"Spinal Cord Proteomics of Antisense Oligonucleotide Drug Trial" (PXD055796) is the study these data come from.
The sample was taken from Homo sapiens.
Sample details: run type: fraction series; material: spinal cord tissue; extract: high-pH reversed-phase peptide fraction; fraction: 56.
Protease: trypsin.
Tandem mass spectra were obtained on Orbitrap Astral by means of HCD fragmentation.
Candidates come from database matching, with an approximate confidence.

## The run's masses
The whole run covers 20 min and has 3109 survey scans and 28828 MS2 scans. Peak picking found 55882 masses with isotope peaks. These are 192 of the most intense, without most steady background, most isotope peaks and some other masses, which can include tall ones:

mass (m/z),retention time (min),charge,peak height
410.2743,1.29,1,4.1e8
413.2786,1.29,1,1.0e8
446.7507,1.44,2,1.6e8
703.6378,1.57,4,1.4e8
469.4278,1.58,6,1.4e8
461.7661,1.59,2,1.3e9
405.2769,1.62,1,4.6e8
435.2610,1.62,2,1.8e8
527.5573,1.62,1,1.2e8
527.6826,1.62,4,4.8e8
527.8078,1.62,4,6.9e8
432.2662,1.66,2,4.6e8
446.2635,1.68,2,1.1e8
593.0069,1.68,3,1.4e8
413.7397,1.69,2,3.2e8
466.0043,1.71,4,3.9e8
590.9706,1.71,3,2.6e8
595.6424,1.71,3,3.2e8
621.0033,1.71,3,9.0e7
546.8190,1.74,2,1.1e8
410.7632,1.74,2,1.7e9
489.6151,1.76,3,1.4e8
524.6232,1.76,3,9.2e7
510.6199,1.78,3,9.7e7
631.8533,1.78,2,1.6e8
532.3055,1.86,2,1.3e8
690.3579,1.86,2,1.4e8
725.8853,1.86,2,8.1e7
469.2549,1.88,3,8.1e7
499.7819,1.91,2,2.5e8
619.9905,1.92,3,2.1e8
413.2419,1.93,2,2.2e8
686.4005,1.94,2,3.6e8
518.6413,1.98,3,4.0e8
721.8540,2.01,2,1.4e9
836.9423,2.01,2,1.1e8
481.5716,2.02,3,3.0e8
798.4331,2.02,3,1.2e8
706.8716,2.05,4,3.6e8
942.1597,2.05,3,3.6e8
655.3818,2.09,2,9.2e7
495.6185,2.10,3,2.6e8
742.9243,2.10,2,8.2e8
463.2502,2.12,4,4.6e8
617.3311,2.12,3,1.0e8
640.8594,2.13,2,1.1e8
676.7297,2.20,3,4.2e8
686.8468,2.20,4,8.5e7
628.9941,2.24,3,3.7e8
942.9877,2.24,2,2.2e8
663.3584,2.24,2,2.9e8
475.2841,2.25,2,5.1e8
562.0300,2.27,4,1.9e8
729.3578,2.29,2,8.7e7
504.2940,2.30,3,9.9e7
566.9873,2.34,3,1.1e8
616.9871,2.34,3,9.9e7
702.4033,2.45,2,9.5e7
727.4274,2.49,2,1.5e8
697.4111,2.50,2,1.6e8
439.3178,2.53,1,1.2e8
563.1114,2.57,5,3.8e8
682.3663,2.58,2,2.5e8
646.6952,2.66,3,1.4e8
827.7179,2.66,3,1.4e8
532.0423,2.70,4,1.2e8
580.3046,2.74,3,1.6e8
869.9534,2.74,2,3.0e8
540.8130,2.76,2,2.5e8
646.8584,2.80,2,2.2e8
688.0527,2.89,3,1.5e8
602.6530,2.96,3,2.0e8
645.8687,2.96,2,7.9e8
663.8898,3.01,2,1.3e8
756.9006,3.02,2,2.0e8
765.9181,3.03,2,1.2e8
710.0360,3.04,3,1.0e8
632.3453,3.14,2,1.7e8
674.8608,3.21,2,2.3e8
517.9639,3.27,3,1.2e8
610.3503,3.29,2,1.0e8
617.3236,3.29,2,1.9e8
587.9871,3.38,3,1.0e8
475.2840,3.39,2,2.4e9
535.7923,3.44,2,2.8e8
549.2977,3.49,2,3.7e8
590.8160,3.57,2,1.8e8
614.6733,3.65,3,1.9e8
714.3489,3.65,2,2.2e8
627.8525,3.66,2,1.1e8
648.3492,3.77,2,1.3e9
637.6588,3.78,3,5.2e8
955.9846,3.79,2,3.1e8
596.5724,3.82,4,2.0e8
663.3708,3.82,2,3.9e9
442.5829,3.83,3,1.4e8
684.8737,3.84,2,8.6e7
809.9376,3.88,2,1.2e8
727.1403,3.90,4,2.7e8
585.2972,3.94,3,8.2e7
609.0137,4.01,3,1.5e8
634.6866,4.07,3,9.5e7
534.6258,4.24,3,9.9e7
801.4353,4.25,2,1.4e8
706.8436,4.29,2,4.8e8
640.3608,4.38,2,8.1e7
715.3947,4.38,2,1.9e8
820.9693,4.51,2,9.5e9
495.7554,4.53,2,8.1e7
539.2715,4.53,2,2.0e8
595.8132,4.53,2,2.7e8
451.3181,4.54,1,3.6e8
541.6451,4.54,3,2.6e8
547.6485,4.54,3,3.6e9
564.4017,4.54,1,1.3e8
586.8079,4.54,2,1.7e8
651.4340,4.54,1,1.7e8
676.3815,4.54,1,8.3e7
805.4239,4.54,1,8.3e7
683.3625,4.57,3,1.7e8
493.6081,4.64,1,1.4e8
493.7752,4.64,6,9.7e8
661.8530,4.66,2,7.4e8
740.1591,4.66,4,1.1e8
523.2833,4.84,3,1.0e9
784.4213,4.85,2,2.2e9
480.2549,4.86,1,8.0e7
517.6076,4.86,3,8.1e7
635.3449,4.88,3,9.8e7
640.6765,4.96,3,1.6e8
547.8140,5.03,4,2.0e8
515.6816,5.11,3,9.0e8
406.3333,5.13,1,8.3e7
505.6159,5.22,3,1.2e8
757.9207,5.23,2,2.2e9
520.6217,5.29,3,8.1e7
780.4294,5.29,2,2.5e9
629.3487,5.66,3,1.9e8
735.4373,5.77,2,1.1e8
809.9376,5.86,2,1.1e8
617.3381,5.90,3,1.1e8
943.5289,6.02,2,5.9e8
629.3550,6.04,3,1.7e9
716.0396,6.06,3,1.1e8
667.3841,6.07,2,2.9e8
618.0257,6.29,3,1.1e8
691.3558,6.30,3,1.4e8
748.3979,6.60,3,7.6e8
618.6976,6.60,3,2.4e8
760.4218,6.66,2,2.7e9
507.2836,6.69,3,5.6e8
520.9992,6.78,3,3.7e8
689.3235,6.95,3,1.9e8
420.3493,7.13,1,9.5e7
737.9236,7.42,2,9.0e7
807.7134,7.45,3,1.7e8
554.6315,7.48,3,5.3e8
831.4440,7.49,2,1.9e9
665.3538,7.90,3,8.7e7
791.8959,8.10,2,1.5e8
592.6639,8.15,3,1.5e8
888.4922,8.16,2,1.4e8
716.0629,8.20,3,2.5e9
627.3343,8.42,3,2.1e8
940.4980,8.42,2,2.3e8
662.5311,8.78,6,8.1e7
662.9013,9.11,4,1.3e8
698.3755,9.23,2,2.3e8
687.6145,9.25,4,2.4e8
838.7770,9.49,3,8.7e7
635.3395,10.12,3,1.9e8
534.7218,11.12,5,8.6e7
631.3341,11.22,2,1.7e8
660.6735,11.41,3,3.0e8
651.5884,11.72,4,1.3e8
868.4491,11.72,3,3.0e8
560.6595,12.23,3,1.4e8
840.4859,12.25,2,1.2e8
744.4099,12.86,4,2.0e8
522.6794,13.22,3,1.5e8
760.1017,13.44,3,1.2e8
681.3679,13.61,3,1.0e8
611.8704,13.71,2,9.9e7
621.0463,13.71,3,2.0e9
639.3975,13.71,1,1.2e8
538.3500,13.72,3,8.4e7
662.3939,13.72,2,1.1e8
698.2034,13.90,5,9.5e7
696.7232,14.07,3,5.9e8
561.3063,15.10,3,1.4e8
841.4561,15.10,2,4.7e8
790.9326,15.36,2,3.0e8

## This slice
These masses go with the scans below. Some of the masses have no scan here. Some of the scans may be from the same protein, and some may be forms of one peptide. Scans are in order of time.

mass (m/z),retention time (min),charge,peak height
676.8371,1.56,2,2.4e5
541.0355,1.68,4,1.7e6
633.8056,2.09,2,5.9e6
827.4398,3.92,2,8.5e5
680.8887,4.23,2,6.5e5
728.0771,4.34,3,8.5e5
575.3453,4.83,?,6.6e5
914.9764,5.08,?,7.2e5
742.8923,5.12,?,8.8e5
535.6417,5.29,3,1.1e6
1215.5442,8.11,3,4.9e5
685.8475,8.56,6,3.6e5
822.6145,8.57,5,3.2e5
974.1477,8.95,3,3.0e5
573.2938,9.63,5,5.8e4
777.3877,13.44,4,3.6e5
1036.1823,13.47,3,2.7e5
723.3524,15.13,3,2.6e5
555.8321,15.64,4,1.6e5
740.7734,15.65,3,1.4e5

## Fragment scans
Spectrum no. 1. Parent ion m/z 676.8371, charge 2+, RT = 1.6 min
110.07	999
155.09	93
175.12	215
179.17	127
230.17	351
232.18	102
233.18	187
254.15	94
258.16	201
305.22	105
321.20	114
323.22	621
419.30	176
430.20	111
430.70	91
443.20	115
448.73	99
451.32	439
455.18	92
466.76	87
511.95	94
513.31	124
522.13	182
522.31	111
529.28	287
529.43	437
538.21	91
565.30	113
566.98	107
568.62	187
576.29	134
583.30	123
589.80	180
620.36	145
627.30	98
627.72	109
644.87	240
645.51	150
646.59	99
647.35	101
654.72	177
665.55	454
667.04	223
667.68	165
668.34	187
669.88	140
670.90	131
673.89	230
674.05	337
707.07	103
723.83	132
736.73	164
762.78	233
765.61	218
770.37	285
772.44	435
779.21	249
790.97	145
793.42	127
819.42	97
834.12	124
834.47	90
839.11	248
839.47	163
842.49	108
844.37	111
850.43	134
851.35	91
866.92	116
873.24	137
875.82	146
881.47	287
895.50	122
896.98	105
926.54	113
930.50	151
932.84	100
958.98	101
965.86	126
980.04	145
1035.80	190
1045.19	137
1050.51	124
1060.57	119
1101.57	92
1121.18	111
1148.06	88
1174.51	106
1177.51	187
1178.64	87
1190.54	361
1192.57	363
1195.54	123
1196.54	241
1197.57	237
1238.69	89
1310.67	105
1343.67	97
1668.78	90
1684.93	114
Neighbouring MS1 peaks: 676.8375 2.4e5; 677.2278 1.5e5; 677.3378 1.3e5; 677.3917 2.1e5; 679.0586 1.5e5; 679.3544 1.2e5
Marked peaks: 110.07 Imm-H, 175.12 y_1, 305.22 whole tag, 443.20 y_7++, 455.18 y_3-NH3, 565.30 b_2-H2O, 583.30 b_2, 668.34 prec-NH3++, 770.37 y_6, 881.47 b_5
Ranked matches:
* [+304.2071]-YDAVQHC[+57.0215]R (prob. 0.90)
Source protein: Choline-phosphate cytidylyltransferase A (PCYT1A, P49585)

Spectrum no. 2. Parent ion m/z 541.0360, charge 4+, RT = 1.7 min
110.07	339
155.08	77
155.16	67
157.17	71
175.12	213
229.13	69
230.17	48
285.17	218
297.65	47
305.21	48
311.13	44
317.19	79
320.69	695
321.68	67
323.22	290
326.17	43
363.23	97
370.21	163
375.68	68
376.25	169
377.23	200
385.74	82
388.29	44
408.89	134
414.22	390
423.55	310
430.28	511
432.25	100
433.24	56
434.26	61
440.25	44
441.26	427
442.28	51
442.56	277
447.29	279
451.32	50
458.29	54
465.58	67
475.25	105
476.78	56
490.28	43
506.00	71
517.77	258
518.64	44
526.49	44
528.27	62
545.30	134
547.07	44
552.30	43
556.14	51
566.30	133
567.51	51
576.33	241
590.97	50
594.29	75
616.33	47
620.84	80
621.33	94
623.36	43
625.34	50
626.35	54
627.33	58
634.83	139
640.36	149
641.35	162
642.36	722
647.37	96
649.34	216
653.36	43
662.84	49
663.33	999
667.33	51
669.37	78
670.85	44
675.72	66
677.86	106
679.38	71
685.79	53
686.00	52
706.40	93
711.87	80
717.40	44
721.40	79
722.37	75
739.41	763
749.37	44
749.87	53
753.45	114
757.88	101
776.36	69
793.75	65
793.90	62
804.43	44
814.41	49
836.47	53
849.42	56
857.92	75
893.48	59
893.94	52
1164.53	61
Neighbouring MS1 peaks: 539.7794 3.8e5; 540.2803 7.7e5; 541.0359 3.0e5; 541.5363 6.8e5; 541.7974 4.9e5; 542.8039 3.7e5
Marked peaks: 110.07 Imm-H, 155.08 int. GP, 175.12 y_1, 229.13 y_2-NH3, 305.21 whole tag, 317.19 y_3, 321.68 y_6++, 326.17 int. PDL, 370.21 y_7++, 376.25 b_1, 423.55 b_9+++, 430.28 y_4, 442.56 b_10+++, 447.29 b_2, 517.77 b_7++, 528.27 y_5-NH3, 545.30 y_5, 566.30 b_8++, 576.33 b_3, 625.34 y_6-NH3, 634.83 b_9++, 642.36 y_6, 647.37 b_4, 663.33 b_10++, 669.37 y_13-NH3++, 677.86 y_13++, 711.87 b_11++, 721.40 y_7-H2O, 722.37 y_7-NH3, 739.41 y_7, 749.37 y_14-NH3++, 749.87 y_14-NH3++ isotope, 757.88 y_14++, 836.47 y_8, 849.42 y_16-NH3++, 857.92 y_16++, 893.48 y_9
Ranked matches:
* [+304.2071]-AAEAC[+57.0215]ARPHGPPPDLAAR (prob. 0.99)
Source protein: UDP-N-acetylhexosamine pyrophosphorylase-like protein 1 (UAP1L1, Q3KQV9)

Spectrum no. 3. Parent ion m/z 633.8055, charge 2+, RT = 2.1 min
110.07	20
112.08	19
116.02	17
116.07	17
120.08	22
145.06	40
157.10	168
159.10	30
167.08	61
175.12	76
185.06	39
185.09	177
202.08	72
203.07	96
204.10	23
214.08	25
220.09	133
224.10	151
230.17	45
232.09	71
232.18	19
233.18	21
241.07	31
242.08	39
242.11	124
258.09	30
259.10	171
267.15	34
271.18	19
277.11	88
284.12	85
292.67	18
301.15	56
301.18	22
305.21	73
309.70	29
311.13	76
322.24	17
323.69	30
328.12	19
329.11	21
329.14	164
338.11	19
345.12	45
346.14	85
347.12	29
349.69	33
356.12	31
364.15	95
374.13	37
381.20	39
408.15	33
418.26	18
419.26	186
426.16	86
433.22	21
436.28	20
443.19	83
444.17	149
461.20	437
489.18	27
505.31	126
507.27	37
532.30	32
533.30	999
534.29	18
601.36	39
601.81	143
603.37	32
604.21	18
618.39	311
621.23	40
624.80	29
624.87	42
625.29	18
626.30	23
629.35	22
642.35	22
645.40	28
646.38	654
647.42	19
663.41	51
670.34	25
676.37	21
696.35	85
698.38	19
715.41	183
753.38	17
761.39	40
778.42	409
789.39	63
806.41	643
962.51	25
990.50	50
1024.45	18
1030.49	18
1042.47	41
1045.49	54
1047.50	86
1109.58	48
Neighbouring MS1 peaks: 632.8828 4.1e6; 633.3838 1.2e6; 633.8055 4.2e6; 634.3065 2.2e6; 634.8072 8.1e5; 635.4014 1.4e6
Marked peaks: 145.06 int. SG, 157.10 int. PS-CO, 167.08 int. PS-H2O, 185.09 int. PS, 202.08 y_2-H2O, 203.07 y_2-NH3, 214.08 int. SGS-H2O, 220.09 y_2, 224.10 int. PSG-H2O, 232.09 int. SGS, 242.11 int. PSG, 258.09 int. C[+57.0215]P, 259.10 y_3-H2O, 277.11 y_3, 305.21 whole tag, 329.14 int. PSGS, 345.12 int. C[+57.0215]PS, 346.14 y_4-H2O, 347.12 y_4-NH3, 364.15 y_4, 419.26 b_1, 443.19 y_5-H2O, 444.17 y_5-NH3, 461.20 y_5, 505.31 a_2, 533.30 b_2, 604.21 y_6-NH3, 618.39 a_3, 621.23 y_6, 624.80 prec-H2O++, 625.29 prec-NH3++, 629.35 b_3-NH3, 646.38 b_3, 778.42 a_4, 789.39 b_4-NH3, 806.41 b_4, 962.51 a_6, 990.50 b_6, 1030.49 b_7-NH3
Ranked matches:
* [+304.2071]-NNLC[+57.0215]PSGSN (prob. 0.99)
Source protein: CD81 antigen (CD81, P60033)

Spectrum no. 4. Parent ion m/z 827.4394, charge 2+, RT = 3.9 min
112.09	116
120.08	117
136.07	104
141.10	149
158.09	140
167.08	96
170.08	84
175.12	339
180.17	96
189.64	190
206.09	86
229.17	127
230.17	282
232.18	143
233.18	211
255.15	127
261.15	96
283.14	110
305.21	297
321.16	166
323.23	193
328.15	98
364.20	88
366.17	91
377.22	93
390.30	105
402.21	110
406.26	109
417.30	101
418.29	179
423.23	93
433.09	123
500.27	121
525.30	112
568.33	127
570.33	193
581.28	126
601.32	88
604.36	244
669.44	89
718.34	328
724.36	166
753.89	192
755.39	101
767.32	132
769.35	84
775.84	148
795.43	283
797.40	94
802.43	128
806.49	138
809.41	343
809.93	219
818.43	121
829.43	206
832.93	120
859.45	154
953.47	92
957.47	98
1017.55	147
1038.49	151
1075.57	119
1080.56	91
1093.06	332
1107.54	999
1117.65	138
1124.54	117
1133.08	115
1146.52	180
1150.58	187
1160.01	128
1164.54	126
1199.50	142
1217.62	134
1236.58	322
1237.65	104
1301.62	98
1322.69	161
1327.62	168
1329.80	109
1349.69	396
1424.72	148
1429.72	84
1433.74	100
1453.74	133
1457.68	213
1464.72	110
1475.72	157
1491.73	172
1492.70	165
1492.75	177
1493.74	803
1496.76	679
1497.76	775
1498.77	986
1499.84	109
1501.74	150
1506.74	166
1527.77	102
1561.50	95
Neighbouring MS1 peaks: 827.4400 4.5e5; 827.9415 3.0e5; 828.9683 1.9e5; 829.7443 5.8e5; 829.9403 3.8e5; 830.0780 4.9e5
Marked peaks: 112.09 Imm-R-NH3, 136.07 Imm-Y, 158.09 y_1-NH3, 175.12 y_1, 305.21 whole tag, 321.16 y_2-NH3, 390.30 a_1, 418.29 b_1, 604.36 b_3, 724.36 y_6, 818.43 prec-H2O++, 953.47 y_8, 1017.55 b_7, 1107.54 y_10, 1217.62 b_9, 1236.58 y_11
Ranked matches:
* [+304.2071]-LQ[+0.9840]GPQTSAEVYR (prob. 0.99)
Source protein: Glycerol-3-phosphate dehydrogenase 1-like protein (GPD1L, Q8N335)

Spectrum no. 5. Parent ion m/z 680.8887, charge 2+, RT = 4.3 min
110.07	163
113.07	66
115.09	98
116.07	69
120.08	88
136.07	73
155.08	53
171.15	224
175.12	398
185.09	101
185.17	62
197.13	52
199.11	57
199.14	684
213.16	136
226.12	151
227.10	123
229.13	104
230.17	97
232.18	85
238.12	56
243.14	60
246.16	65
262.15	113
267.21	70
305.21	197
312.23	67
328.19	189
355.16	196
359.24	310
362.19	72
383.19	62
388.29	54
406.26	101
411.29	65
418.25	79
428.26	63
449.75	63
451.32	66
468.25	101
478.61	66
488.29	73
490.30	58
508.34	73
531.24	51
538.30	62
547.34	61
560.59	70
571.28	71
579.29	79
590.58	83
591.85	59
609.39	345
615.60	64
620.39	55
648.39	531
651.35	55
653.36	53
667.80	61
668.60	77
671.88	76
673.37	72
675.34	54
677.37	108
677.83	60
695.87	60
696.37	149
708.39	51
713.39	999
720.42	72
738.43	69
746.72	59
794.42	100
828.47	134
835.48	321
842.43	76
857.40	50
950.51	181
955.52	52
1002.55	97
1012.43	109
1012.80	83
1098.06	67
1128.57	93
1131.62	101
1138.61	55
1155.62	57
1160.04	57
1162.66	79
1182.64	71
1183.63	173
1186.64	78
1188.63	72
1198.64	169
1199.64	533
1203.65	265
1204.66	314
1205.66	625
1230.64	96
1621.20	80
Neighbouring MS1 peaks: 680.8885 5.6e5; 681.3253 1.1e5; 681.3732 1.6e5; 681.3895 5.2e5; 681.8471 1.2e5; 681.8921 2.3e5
Marked peaks: 175.12 y_1, 229.13 y_2-NH3, 246.16 y_2, 305.21 whole tag, 355.16 int. EPQ, 359.24 y_3, 406.26 b_1, 468.25 int. LEPQ, 488.29 y_4, 620.39 a_3, 648.39 b_3, 671.88 prec-H2O++, 696.37 y_6-NH3, 713.39 y_6, 842.43 y_7, 955.52 y_8, 1002.55 b_6, 1186.64 b_8
Ranked matches:
* [+304.2071]-TLEPQELAR (prob. 0.99)
Source protein: Ataxin-2-like protein (ATXN2L, Q8WWM7)

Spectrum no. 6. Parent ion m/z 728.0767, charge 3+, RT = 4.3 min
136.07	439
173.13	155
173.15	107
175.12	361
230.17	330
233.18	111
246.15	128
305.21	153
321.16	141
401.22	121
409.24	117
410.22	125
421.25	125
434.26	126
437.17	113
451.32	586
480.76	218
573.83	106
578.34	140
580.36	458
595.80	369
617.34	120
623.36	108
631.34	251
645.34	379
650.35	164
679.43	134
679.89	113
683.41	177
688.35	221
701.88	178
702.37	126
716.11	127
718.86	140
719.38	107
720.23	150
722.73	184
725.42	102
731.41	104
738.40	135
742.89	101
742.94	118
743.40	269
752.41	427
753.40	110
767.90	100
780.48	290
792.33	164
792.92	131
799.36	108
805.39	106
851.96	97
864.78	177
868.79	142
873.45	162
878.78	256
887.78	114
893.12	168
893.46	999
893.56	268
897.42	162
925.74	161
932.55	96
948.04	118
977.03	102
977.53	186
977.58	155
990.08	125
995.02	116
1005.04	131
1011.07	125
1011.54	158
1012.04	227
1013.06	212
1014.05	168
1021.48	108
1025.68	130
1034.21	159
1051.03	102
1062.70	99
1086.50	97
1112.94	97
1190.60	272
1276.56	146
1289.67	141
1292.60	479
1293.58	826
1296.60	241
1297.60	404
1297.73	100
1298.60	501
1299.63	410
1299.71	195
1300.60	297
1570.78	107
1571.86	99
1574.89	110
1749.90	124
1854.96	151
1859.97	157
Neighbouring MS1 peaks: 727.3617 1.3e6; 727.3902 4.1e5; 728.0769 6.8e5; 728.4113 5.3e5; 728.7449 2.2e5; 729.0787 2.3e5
Marked peaks: 305.21 whole tag, 451.32 y_1, 480.76 b_6++, 580.36 y_2, 595.80 b_8++, 645.34 b_9++, 679.43 y_3, 701.88 b_10++, 731.41 b_4-NH3, 743.40 b_11-H2O++, 752.41 b_11++, 780.48 y_4, 792.92 b_12-H2O++, 851.96 y_12-NH3++, 893.56 y_5, 1190.60 b_8, 1289.67 b_9
Ranked matches:
* [+304.2071]-GTREPDTEVITVEK[+304.2071] (prob. 0.99)
Source protein: Bcl-2-like protein 13 (BCL2L13, Q9BXK5)

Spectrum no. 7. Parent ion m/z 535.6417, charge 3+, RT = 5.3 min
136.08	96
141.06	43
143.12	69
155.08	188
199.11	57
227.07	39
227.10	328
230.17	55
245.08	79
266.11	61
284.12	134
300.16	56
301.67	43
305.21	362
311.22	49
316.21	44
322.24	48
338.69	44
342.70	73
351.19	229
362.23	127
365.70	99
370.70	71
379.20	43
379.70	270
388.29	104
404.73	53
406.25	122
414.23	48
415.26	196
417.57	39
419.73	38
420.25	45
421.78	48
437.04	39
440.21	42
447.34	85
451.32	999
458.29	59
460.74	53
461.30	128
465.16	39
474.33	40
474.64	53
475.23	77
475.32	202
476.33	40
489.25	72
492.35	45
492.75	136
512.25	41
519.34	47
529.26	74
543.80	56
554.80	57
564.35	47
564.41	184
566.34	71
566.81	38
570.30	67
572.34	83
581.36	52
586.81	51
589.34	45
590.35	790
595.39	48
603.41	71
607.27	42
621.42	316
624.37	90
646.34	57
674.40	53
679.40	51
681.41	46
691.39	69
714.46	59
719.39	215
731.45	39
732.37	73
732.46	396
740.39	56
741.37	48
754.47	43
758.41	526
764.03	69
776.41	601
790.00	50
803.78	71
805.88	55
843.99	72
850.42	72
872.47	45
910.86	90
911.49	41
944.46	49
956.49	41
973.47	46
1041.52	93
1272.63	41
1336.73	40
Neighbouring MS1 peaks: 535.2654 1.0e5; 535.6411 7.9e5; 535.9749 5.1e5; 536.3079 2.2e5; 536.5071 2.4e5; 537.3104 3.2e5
Marked peaks: no assignments
Ranked matches: no reliable match

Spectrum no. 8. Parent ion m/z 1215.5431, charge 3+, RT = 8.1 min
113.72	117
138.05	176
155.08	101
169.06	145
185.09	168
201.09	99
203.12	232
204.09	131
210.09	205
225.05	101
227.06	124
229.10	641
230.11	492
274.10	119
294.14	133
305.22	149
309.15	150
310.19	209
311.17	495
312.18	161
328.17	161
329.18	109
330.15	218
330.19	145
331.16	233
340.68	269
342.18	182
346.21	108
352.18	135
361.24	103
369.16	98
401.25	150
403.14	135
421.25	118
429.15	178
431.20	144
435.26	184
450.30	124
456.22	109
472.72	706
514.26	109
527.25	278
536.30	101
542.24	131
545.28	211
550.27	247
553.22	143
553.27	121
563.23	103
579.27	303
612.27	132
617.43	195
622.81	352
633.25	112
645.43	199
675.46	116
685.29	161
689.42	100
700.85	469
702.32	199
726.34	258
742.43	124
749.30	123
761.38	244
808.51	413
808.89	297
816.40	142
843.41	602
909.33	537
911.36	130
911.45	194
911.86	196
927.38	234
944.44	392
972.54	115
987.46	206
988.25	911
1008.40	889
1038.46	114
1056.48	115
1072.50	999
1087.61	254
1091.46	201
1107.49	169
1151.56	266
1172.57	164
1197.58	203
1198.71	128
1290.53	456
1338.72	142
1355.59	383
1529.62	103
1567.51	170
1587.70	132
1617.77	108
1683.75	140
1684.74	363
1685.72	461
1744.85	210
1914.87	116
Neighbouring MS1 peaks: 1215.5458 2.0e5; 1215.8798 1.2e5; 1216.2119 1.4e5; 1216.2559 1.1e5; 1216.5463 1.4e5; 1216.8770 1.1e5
Marked peaks: 274.10 int. SAD, 305.22 whole tag, 330.15 int. PMT, 749.30 y_6, 843.41 b_4, 909.33 y_7, 944.44 b_5, 1008.40 y_8, 1072.50 b_6, 1107.49 y_9, 1355.59 y_11, 1587.70 y_13, 1684.74 y_14
Ranked matches:
* [+304.2071]-NC[+57.0215]TYTQVQ[+0.9840]TRSADEPMTTFVVC[+57.0215]NEC[+57.0215]GNR at M+1 (prob. 0.50)
* [+304.2071]-NC[+57.0215]TYTQ[+0.9840]VQTRSADEPMTTFVVC[+57.0215]NEC[+57.0215]GNR at M+1 (prob. 0.35)
* [+304.2071]-NC[+57.0215]TYTQVQTRSADEPMTTFVVC[+57.0215]NEC[+57.0215]GNR at M+2 (prob. 0.05)
Either deamidation, or the instrument picked a heavier isotope.
Source protein: Transcription elongation factor A protein 1 (TCEA1, P23193)

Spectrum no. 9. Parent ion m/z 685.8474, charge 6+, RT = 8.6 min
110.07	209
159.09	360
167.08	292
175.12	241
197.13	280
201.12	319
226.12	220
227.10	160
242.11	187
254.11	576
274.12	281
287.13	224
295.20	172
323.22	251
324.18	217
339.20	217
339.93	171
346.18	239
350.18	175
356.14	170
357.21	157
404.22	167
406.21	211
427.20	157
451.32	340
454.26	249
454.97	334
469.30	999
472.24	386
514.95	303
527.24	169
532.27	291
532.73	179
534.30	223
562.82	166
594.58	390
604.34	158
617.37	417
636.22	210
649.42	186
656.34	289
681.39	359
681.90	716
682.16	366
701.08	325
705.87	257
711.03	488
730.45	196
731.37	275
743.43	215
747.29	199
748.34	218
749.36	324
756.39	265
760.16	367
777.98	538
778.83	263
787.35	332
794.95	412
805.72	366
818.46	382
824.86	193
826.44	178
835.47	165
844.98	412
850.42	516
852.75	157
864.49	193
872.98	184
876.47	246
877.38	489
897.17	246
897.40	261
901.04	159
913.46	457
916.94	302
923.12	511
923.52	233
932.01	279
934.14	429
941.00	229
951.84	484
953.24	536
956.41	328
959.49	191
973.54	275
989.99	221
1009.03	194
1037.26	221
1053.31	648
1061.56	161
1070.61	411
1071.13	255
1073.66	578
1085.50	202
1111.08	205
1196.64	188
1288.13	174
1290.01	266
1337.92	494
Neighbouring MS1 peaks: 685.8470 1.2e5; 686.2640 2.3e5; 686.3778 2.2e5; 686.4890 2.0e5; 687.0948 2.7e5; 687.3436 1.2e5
Marked peaks: 159.09 Imm-W, 175.12 y_1, 287.13 y_2-NH3, 469.30 b_3++, 532.27 y_4, 617.37 b_7++, 681.90 b_8++, 748.34 y_6, 794.95 b_10++, 835.47 b_11-H2O++, 864.49 b_12-NH3++, 872.98 b_12++, 877.38 y_7, 897.40 y_16++, 1073.66 b_5-H2O
Ranked matches:
* [+304.2071]-EAK[+304.2071]PGAAEPEVGVPSSLSPSSPSSSWTETDVEER at M+2 (prob. 0.90)
Source protein: 2',5'-phosphodiesterase 12 (PDE12, Q6L8Q7)

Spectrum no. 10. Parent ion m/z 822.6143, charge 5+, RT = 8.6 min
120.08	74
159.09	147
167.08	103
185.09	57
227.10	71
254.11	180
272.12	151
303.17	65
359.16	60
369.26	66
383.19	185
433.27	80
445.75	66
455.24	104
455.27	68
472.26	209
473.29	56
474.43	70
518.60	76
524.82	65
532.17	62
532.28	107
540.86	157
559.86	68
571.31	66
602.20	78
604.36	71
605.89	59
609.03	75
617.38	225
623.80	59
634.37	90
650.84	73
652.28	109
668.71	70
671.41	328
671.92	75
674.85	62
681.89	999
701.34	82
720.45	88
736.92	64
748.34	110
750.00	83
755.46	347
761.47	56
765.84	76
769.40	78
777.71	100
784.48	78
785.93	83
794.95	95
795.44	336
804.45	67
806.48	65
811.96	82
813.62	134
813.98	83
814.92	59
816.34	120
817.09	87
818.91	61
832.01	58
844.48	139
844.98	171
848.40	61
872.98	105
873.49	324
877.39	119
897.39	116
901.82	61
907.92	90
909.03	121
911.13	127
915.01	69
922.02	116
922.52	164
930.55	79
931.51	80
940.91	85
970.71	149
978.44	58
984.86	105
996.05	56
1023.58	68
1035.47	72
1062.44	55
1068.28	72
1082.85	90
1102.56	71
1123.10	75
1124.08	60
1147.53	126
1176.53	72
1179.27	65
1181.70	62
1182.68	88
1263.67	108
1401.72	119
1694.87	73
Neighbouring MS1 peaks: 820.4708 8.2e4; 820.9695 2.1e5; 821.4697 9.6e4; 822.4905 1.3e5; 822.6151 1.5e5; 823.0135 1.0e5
Marked peaks: 159.09 Imm-W, 254.11 int. AAE-H2O, 272.12 int. AAE, 359.16 int. SPSS, 383.19 int. PEVG, 617.38 b_7++, 681.89 b_8++, 748.34 y_6, 785.93 b_10-H2O++, 794.95 b_10++, 844.48 b_11++, 844.98 b_11++ isotope, 872.98 b_12++, 873.49 b_12++ isotope, 877.39 y_7, 897.39 y_16++, 922.52 b_13++, 940.91 y_17++, 978.44 y_8
Ranked matches:
* [+304.2071]-EAK[+304.2071]PGAAEPEVGVPSSLSPSSPSSSWTETDVEER at M+1 (prob. 0.90)
Source protein: 2',5'-phosphodiesterase 12 (PDE12, Q6L8Q7)

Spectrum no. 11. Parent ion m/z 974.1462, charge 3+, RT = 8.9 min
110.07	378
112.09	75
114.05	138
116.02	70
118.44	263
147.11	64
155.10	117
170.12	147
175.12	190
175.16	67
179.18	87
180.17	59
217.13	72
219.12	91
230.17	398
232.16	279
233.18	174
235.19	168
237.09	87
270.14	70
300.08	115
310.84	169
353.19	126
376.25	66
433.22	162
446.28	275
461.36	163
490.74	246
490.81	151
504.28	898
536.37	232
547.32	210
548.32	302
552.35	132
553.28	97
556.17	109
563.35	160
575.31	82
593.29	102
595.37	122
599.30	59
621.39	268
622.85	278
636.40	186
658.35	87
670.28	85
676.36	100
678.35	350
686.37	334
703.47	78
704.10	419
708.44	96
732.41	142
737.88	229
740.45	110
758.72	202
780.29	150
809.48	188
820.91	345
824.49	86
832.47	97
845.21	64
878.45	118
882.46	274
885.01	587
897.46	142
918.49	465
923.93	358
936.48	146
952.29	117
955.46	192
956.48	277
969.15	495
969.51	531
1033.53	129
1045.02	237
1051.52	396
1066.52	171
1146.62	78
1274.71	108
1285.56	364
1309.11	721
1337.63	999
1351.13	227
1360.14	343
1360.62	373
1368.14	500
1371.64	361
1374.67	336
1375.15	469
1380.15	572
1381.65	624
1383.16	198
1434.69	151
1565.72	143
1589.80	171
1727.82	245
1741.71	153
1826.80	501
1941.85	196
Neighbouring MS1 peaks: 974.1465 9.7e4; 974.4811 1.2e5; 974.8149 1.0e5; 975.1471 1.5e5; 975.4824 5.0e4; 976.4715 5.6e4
Marked peaks: 112.09 Imm-R-NH3, 175.12 y_1, 376.25 b_1, 446.28 y_4, 490.81 b_4++, 547.32 y_5, 548.32 b_5++, 658.35 y_6-H2O, 676.36 y_6, 678.35 b_7++, 918.49 y_8, 1434.69 y_12, 1565.72 y_13
Ranked matches:
* [+304.2071]-AGK[+304.2071]DDMEMC[+57.0215]ELNLEETGLTR (prob. 0.90)
Source protein: Unconventional myosin-VI (MYO6, Q9UM54)

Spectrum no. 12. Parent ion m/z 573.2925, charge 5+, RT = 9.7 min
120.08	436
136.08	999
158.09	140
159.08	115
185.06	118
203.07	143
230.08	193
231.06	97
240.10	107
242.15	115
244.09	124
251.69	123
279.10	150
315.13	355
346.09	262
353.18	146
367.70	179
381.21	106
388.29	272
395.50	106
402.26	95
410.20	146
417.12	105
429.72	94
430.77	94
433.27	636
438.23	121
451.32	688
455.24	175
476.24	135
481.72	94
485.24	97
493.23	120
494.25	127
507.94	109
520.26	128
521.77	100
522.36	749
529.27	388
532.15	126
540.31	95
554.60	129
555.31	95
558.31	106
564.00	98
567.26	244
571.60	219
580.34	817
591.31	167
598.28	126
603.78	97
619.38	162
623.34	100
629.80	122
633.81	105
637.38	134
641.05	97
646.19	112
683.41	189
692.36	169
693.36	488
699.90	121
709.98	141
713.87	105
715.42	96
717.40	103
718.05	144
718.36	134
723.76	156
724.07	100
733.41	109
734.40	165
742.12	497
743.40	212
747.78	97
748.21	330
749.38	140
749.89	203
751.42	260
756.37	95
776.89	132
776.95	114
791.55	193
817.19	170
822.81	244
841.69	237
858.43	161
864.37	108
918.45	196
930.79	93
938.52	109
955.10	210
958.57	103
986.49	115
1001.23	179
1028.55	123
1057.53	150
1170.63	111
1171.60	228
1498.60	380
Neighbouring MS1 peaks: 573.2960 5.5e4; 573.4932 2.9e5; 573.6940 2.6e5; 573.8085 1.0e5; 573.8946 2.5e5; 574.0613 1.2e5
Marked peaks: 120.08 Imm-F, 136.08 Imm-Y, 315.13 int. DQA, 346.09 int. DDD, 367.70 y_4-NH3++, 417.12 int. DDDA, 433.27 b_1, 451.32 y_1, 522.36 y_2, 580.34 b_2, 619.38 y_3-H2O, 633.81 y_9++, 637.38 y_3, 715.42 a_3, 734.40 y_4-NH3, 743.40 b_3, 751.42 y_4, 858.43 b_4, 986.49 b_5, 1057.53 b_6, 1170.63 b_7
Ranked matches:
* [+304.2071]-QFYDQALQQAVVDDDANN[+0.9840]AK[+304.2071] (prob. 0.95)
Source protein: CD81 antigen (CD81, P60033)

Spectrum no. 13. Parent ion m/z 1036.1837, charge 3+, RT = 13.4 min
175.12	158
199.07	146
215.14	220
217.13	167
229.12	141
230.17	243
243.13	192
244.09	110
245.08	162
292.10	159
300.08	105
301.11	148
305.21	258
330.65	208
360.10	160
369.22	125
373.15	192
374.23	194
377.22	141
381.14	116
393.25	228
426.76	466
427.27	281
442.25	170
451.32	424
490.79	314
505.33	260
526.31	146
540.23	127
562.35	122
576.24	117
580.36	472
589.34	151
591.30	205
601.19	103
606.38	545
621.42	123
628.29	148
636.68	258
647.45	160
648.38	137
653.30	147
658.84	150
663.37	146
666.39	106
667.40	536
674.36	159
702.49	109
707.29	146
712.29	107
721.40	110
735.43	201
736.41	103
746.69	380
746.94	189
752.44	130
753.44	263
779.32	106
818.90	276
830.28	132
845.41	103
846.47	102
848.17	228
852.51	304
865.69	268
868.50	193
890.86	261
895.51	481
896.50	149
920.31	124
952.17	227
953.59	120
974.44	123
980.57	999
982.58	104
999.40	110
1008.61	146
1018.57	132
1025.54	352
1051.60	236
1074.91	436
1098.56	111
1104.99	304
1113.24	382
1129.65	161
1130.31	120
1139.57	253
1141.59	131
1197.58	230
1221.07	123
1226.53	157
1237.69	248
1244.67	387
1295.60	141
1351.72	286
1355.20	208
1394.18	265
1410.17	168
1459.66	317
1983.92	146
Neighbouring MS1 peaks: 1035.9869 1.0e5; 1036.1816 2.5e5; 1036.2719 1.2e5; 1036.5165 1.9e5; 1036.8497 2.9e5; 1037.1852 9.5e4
Marked peaks: 301.11 int. GQD, 305.21 whole tag, 360.10 int. DED, 451.32 y_1, 505.33 b_2, 562.35 y_2-H2O, 580.36 y_2, 606.38 b_3, 667.40 y_3, 735.43 b_4-H2O, 753.44 b_4, 852.51 b_5, 895.51 y_5, 980.57 b_6, 1051.60 b_7, 1139.57 y_7, 1351.72 b_10
Ranked matches:
* [+304.2071]-SLTFVQAGQDLEENMDEDISEK[+304.2071] (prob. 0.99)
Source protein: NudC domain-containing protein 1 (NUDCD1, Q96RS6)

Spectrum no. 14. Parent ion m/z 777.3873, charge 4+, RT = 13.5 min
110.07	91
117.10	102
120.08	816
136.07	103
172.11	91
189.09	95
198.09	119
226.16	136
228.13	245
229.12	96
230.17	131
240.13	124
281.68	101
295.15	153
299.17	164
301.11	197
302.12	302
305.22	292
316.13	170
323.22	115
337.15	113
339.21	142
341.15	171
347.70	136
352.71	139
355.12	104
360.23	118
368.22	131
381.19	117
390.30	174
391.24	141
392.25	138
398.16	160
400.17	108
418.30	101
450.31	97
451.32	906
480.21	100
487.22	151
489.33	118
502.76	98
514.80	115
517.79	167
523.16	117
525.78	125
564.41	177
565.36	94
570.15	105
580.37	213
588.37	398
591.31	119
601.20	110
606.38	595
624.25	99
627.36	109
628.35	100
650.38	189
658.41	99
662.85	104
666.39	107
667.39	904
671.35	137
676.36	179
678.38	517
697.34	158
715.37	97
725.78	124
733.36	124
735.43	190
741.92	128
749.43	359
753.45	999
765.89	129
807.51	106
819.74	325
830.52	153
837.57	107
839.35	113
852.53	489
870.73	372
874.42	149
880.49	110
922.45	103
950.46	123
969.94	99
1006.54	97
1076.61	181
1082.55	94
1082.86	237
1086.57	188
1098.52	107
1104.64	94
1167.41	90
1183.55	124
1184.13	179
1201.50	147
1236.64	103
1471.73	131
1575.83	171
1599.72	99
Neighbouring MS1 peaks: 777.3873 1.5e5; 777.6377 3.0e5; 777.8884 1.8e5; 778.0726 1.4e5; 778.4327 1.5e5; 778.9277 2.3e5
The same neutral mass as scan 13, at another charge and at about the same time. Shared peaks include scan 13's b_3, b_4, b_5, y_1, y_2 and y_3.
Marked peaks: 120.08 Imm-F, 226.16 y_1++, 281.68 y_2-H2O++, 299.17 int. VQA, 301.11 int. GQD, 305.22 whole tag, 392.25 b_1, 451.32 y_1, 580.37 y_2, 588.37 b_3-H2O, 606.38 b_3, 667.39 y_3, 735.43 b_4-H2O, 753.45 b_4, 852.53 b_5, 1006.54 y_6-H2O, 1575.83 b_12-H2O
Ranked matches:
* [+304.2071]-SLTFVQAGQDLEENMDEDISEK[+304.2071] (prob. 0.90)
Source protein: NudC domain-containing protein 1 (NUDCD1, Q96RS6)

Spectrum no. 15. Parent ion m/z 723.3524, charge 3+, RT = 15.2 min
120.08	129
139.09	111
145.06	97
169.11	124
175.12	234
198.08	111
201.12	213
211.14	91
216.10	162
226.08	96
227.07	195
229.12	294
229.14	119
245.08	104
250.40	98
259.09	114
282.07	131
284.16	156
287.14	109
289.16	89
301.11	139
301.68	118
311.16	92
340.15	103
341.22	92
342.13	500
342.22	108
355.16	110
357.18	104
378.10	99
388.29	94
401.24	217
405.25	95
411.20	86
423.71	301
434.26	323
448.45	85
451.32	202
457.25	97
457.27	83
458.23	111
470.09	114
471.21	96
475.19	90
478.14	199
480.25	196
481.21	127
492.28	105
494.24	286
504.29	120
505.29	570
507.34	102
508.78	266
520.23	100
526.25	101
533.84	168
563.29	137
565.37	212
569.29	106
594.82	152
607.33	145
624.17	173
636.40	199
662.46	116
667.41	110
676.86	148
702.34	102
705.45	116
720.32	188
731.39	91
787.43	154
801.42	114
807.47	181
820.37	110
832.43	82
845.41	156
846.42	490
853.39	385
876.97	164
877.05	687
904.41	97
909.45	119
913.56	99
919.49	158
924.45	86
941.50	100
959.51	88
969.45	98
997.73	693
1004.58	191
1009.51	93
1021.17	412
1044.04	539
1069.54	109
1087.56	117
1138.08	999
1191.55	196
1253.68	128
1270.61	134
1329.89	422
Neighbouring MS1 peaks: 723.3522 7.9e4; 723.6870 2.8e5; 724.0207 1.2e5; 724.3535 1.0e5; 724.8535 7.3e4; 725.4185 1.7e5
Marked peaks: 120.08 Imm-F, 175.12 y_1, 434.26 b_1, 494.24 y_4, 505.29 b_2, 607.33 y_5, 731.39 b_4, 846.42 b_5, 853.39 y_7, 941.50 b_6-H2O, 959.51 b_6, 1069.54 b_7-H2O, 1087.56 b_7, 1191.55 y_10-H2O
Ranked matches:
* [+304.2071]-EAPEDIQDLMDIFGDR (prob. 0.99)
Source protein: GTPase IMAP family member 4 (GIMAP4, Q9NUV9)

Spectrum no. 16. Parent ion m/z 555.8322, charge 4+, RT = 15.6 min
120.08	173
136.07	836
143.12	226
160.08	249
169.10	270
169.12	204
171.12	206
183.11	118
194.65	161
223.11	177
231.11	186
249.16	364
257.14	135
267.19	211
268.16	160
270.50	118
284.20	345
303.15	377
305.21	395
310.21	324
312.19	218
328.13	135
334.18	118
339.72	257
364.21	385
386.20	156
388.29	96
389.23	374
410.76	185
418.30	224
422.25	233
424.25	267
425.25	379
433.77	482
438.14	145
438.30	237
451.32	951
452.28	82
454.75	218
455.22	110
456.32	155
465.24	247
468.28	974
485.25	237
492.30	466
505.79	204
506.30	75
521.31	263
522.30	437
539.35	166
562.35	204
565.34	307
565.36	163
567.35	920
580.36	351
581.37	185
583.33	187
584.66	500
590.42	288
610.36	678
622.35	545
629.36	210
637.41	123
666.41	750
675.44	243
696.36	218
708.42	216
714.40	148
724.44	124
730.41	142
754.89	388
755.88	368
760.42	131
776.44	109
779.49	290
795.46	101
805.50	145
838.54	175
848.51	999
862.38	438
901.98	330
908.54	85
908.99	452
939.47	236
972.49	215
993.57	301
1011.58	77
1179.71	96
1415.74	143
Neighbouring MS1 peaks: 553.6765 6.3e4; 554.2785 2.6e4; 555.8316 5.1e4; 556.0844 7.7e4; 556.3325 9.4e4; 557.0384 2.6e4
Marked peaks: 136.07 Imm-Y, 284.20 int. LGL, 305.21 whole tag, 389.23 y_4-H2O++, 451.32 y_1, 468.28 b_1, 539.35 a_2, 562.35 y_2-H2O, 567.35 b_2, 580.36 y_2, 666.41 b_3, 708.42 y_3, 779.49 b_4, 795.46 y_4, 848.51 b_5-H2O, 908.54 y_5, 1011.58 b_6-H2O
Ranked matches:
* [+304.2071]-YVVLSYLGLLSQEK[+304.2071] (prob. 0.99)
Source protein: Bcl-2-like protein 13 (BCL2L13, Q9BXK5)

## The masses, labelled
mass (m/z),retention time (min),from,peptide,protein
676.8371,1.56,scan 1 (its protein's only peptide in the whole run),[+304.2071]-YDAVQHC[+57.0215]R,PCYT1A (rests on one peptide)
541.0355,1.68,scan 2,[+304.2071]-AAEAC[+57.0215]ARPHGPPPDLAAR,UAP1L1
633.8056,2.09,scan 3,[+304.2071]-NNLC[+57.0215]PSGSN,CD81
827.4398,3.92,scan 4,[+304.2071]-LQ[+0.9840]GPQTSAEVYR,GPD1L
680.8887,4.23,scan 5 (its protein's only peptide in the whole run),[+304.2071]-TLEPQELAR,ATXN2L (rests on one peptide)
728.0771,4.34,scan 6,[+304.2071]-GTREPDTEVITVEK[+304.2071],BCL2L13
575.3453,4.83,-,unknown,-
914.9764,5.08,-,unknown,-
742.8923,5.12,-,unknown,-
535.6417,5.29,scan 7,unknown,-
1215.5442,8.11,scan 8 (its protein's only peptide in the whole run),[+304.2071]-NC[+57.0215]TYTQVQ[+0.9840]TRSADEPMTTFVVC[+57.0215]NEC[+57.0215]GNR at M+1 (uncertain),TCEA1 (rests on one peptide)
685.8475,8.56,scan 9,[+304.2071]-EAK[+304.2071]PGAAEPEVGVPSSLSPSSPSSSWTETDVEER at M+2,PDE12
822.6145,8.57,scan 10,[+304.2071]-EAK[+304.2071]PGAAEPEVGVPSSLSPSSPSSSWTETDVEER at M+1,PDE12
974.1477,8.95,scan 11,[+304.2071]-AGK[+304.2071]DDMEMC[+57.0215]ELNLEETGLTR,MYO6
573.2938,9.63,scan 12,[+304.2071]-QFYDQALQQAVVDDDANN[+0.9840]AK[+304.2071],CD81
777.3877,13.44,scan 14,[+304.2071]-SLTFVQAGQDLEENMDEDISEK[+304.2071],NUDCD1
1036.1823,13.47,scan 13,[+304.2071]-SLTFVQAGQDLEENMDEDISEK[+304.2071],NUDCD1
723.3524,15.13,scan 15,[+304.2071]-EAPEDIQDLMDIFGDR,GIMAP4
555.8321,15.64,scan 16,[+304.2071]-YVVLSYLGLLSQEK[+304.2071],BCL2L13
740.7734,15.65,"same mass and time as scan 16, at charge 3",[+304.2071]-YVVLSYLGLLSQEK[+304.2071],BCL2L13

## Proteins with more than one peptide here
- Scans 3 and 12: 2 peptides of CD81 antigen (CD81, P60033). These scans cover residues 125-144 and 172-180 of its 236 residues.
- Scans 6 and 16: 2 peptides of Bcl-2-like protein 13 (BCL2L13, Q9BXK5). These scans cover residues 17-30 and 356-369 of its 485 residues.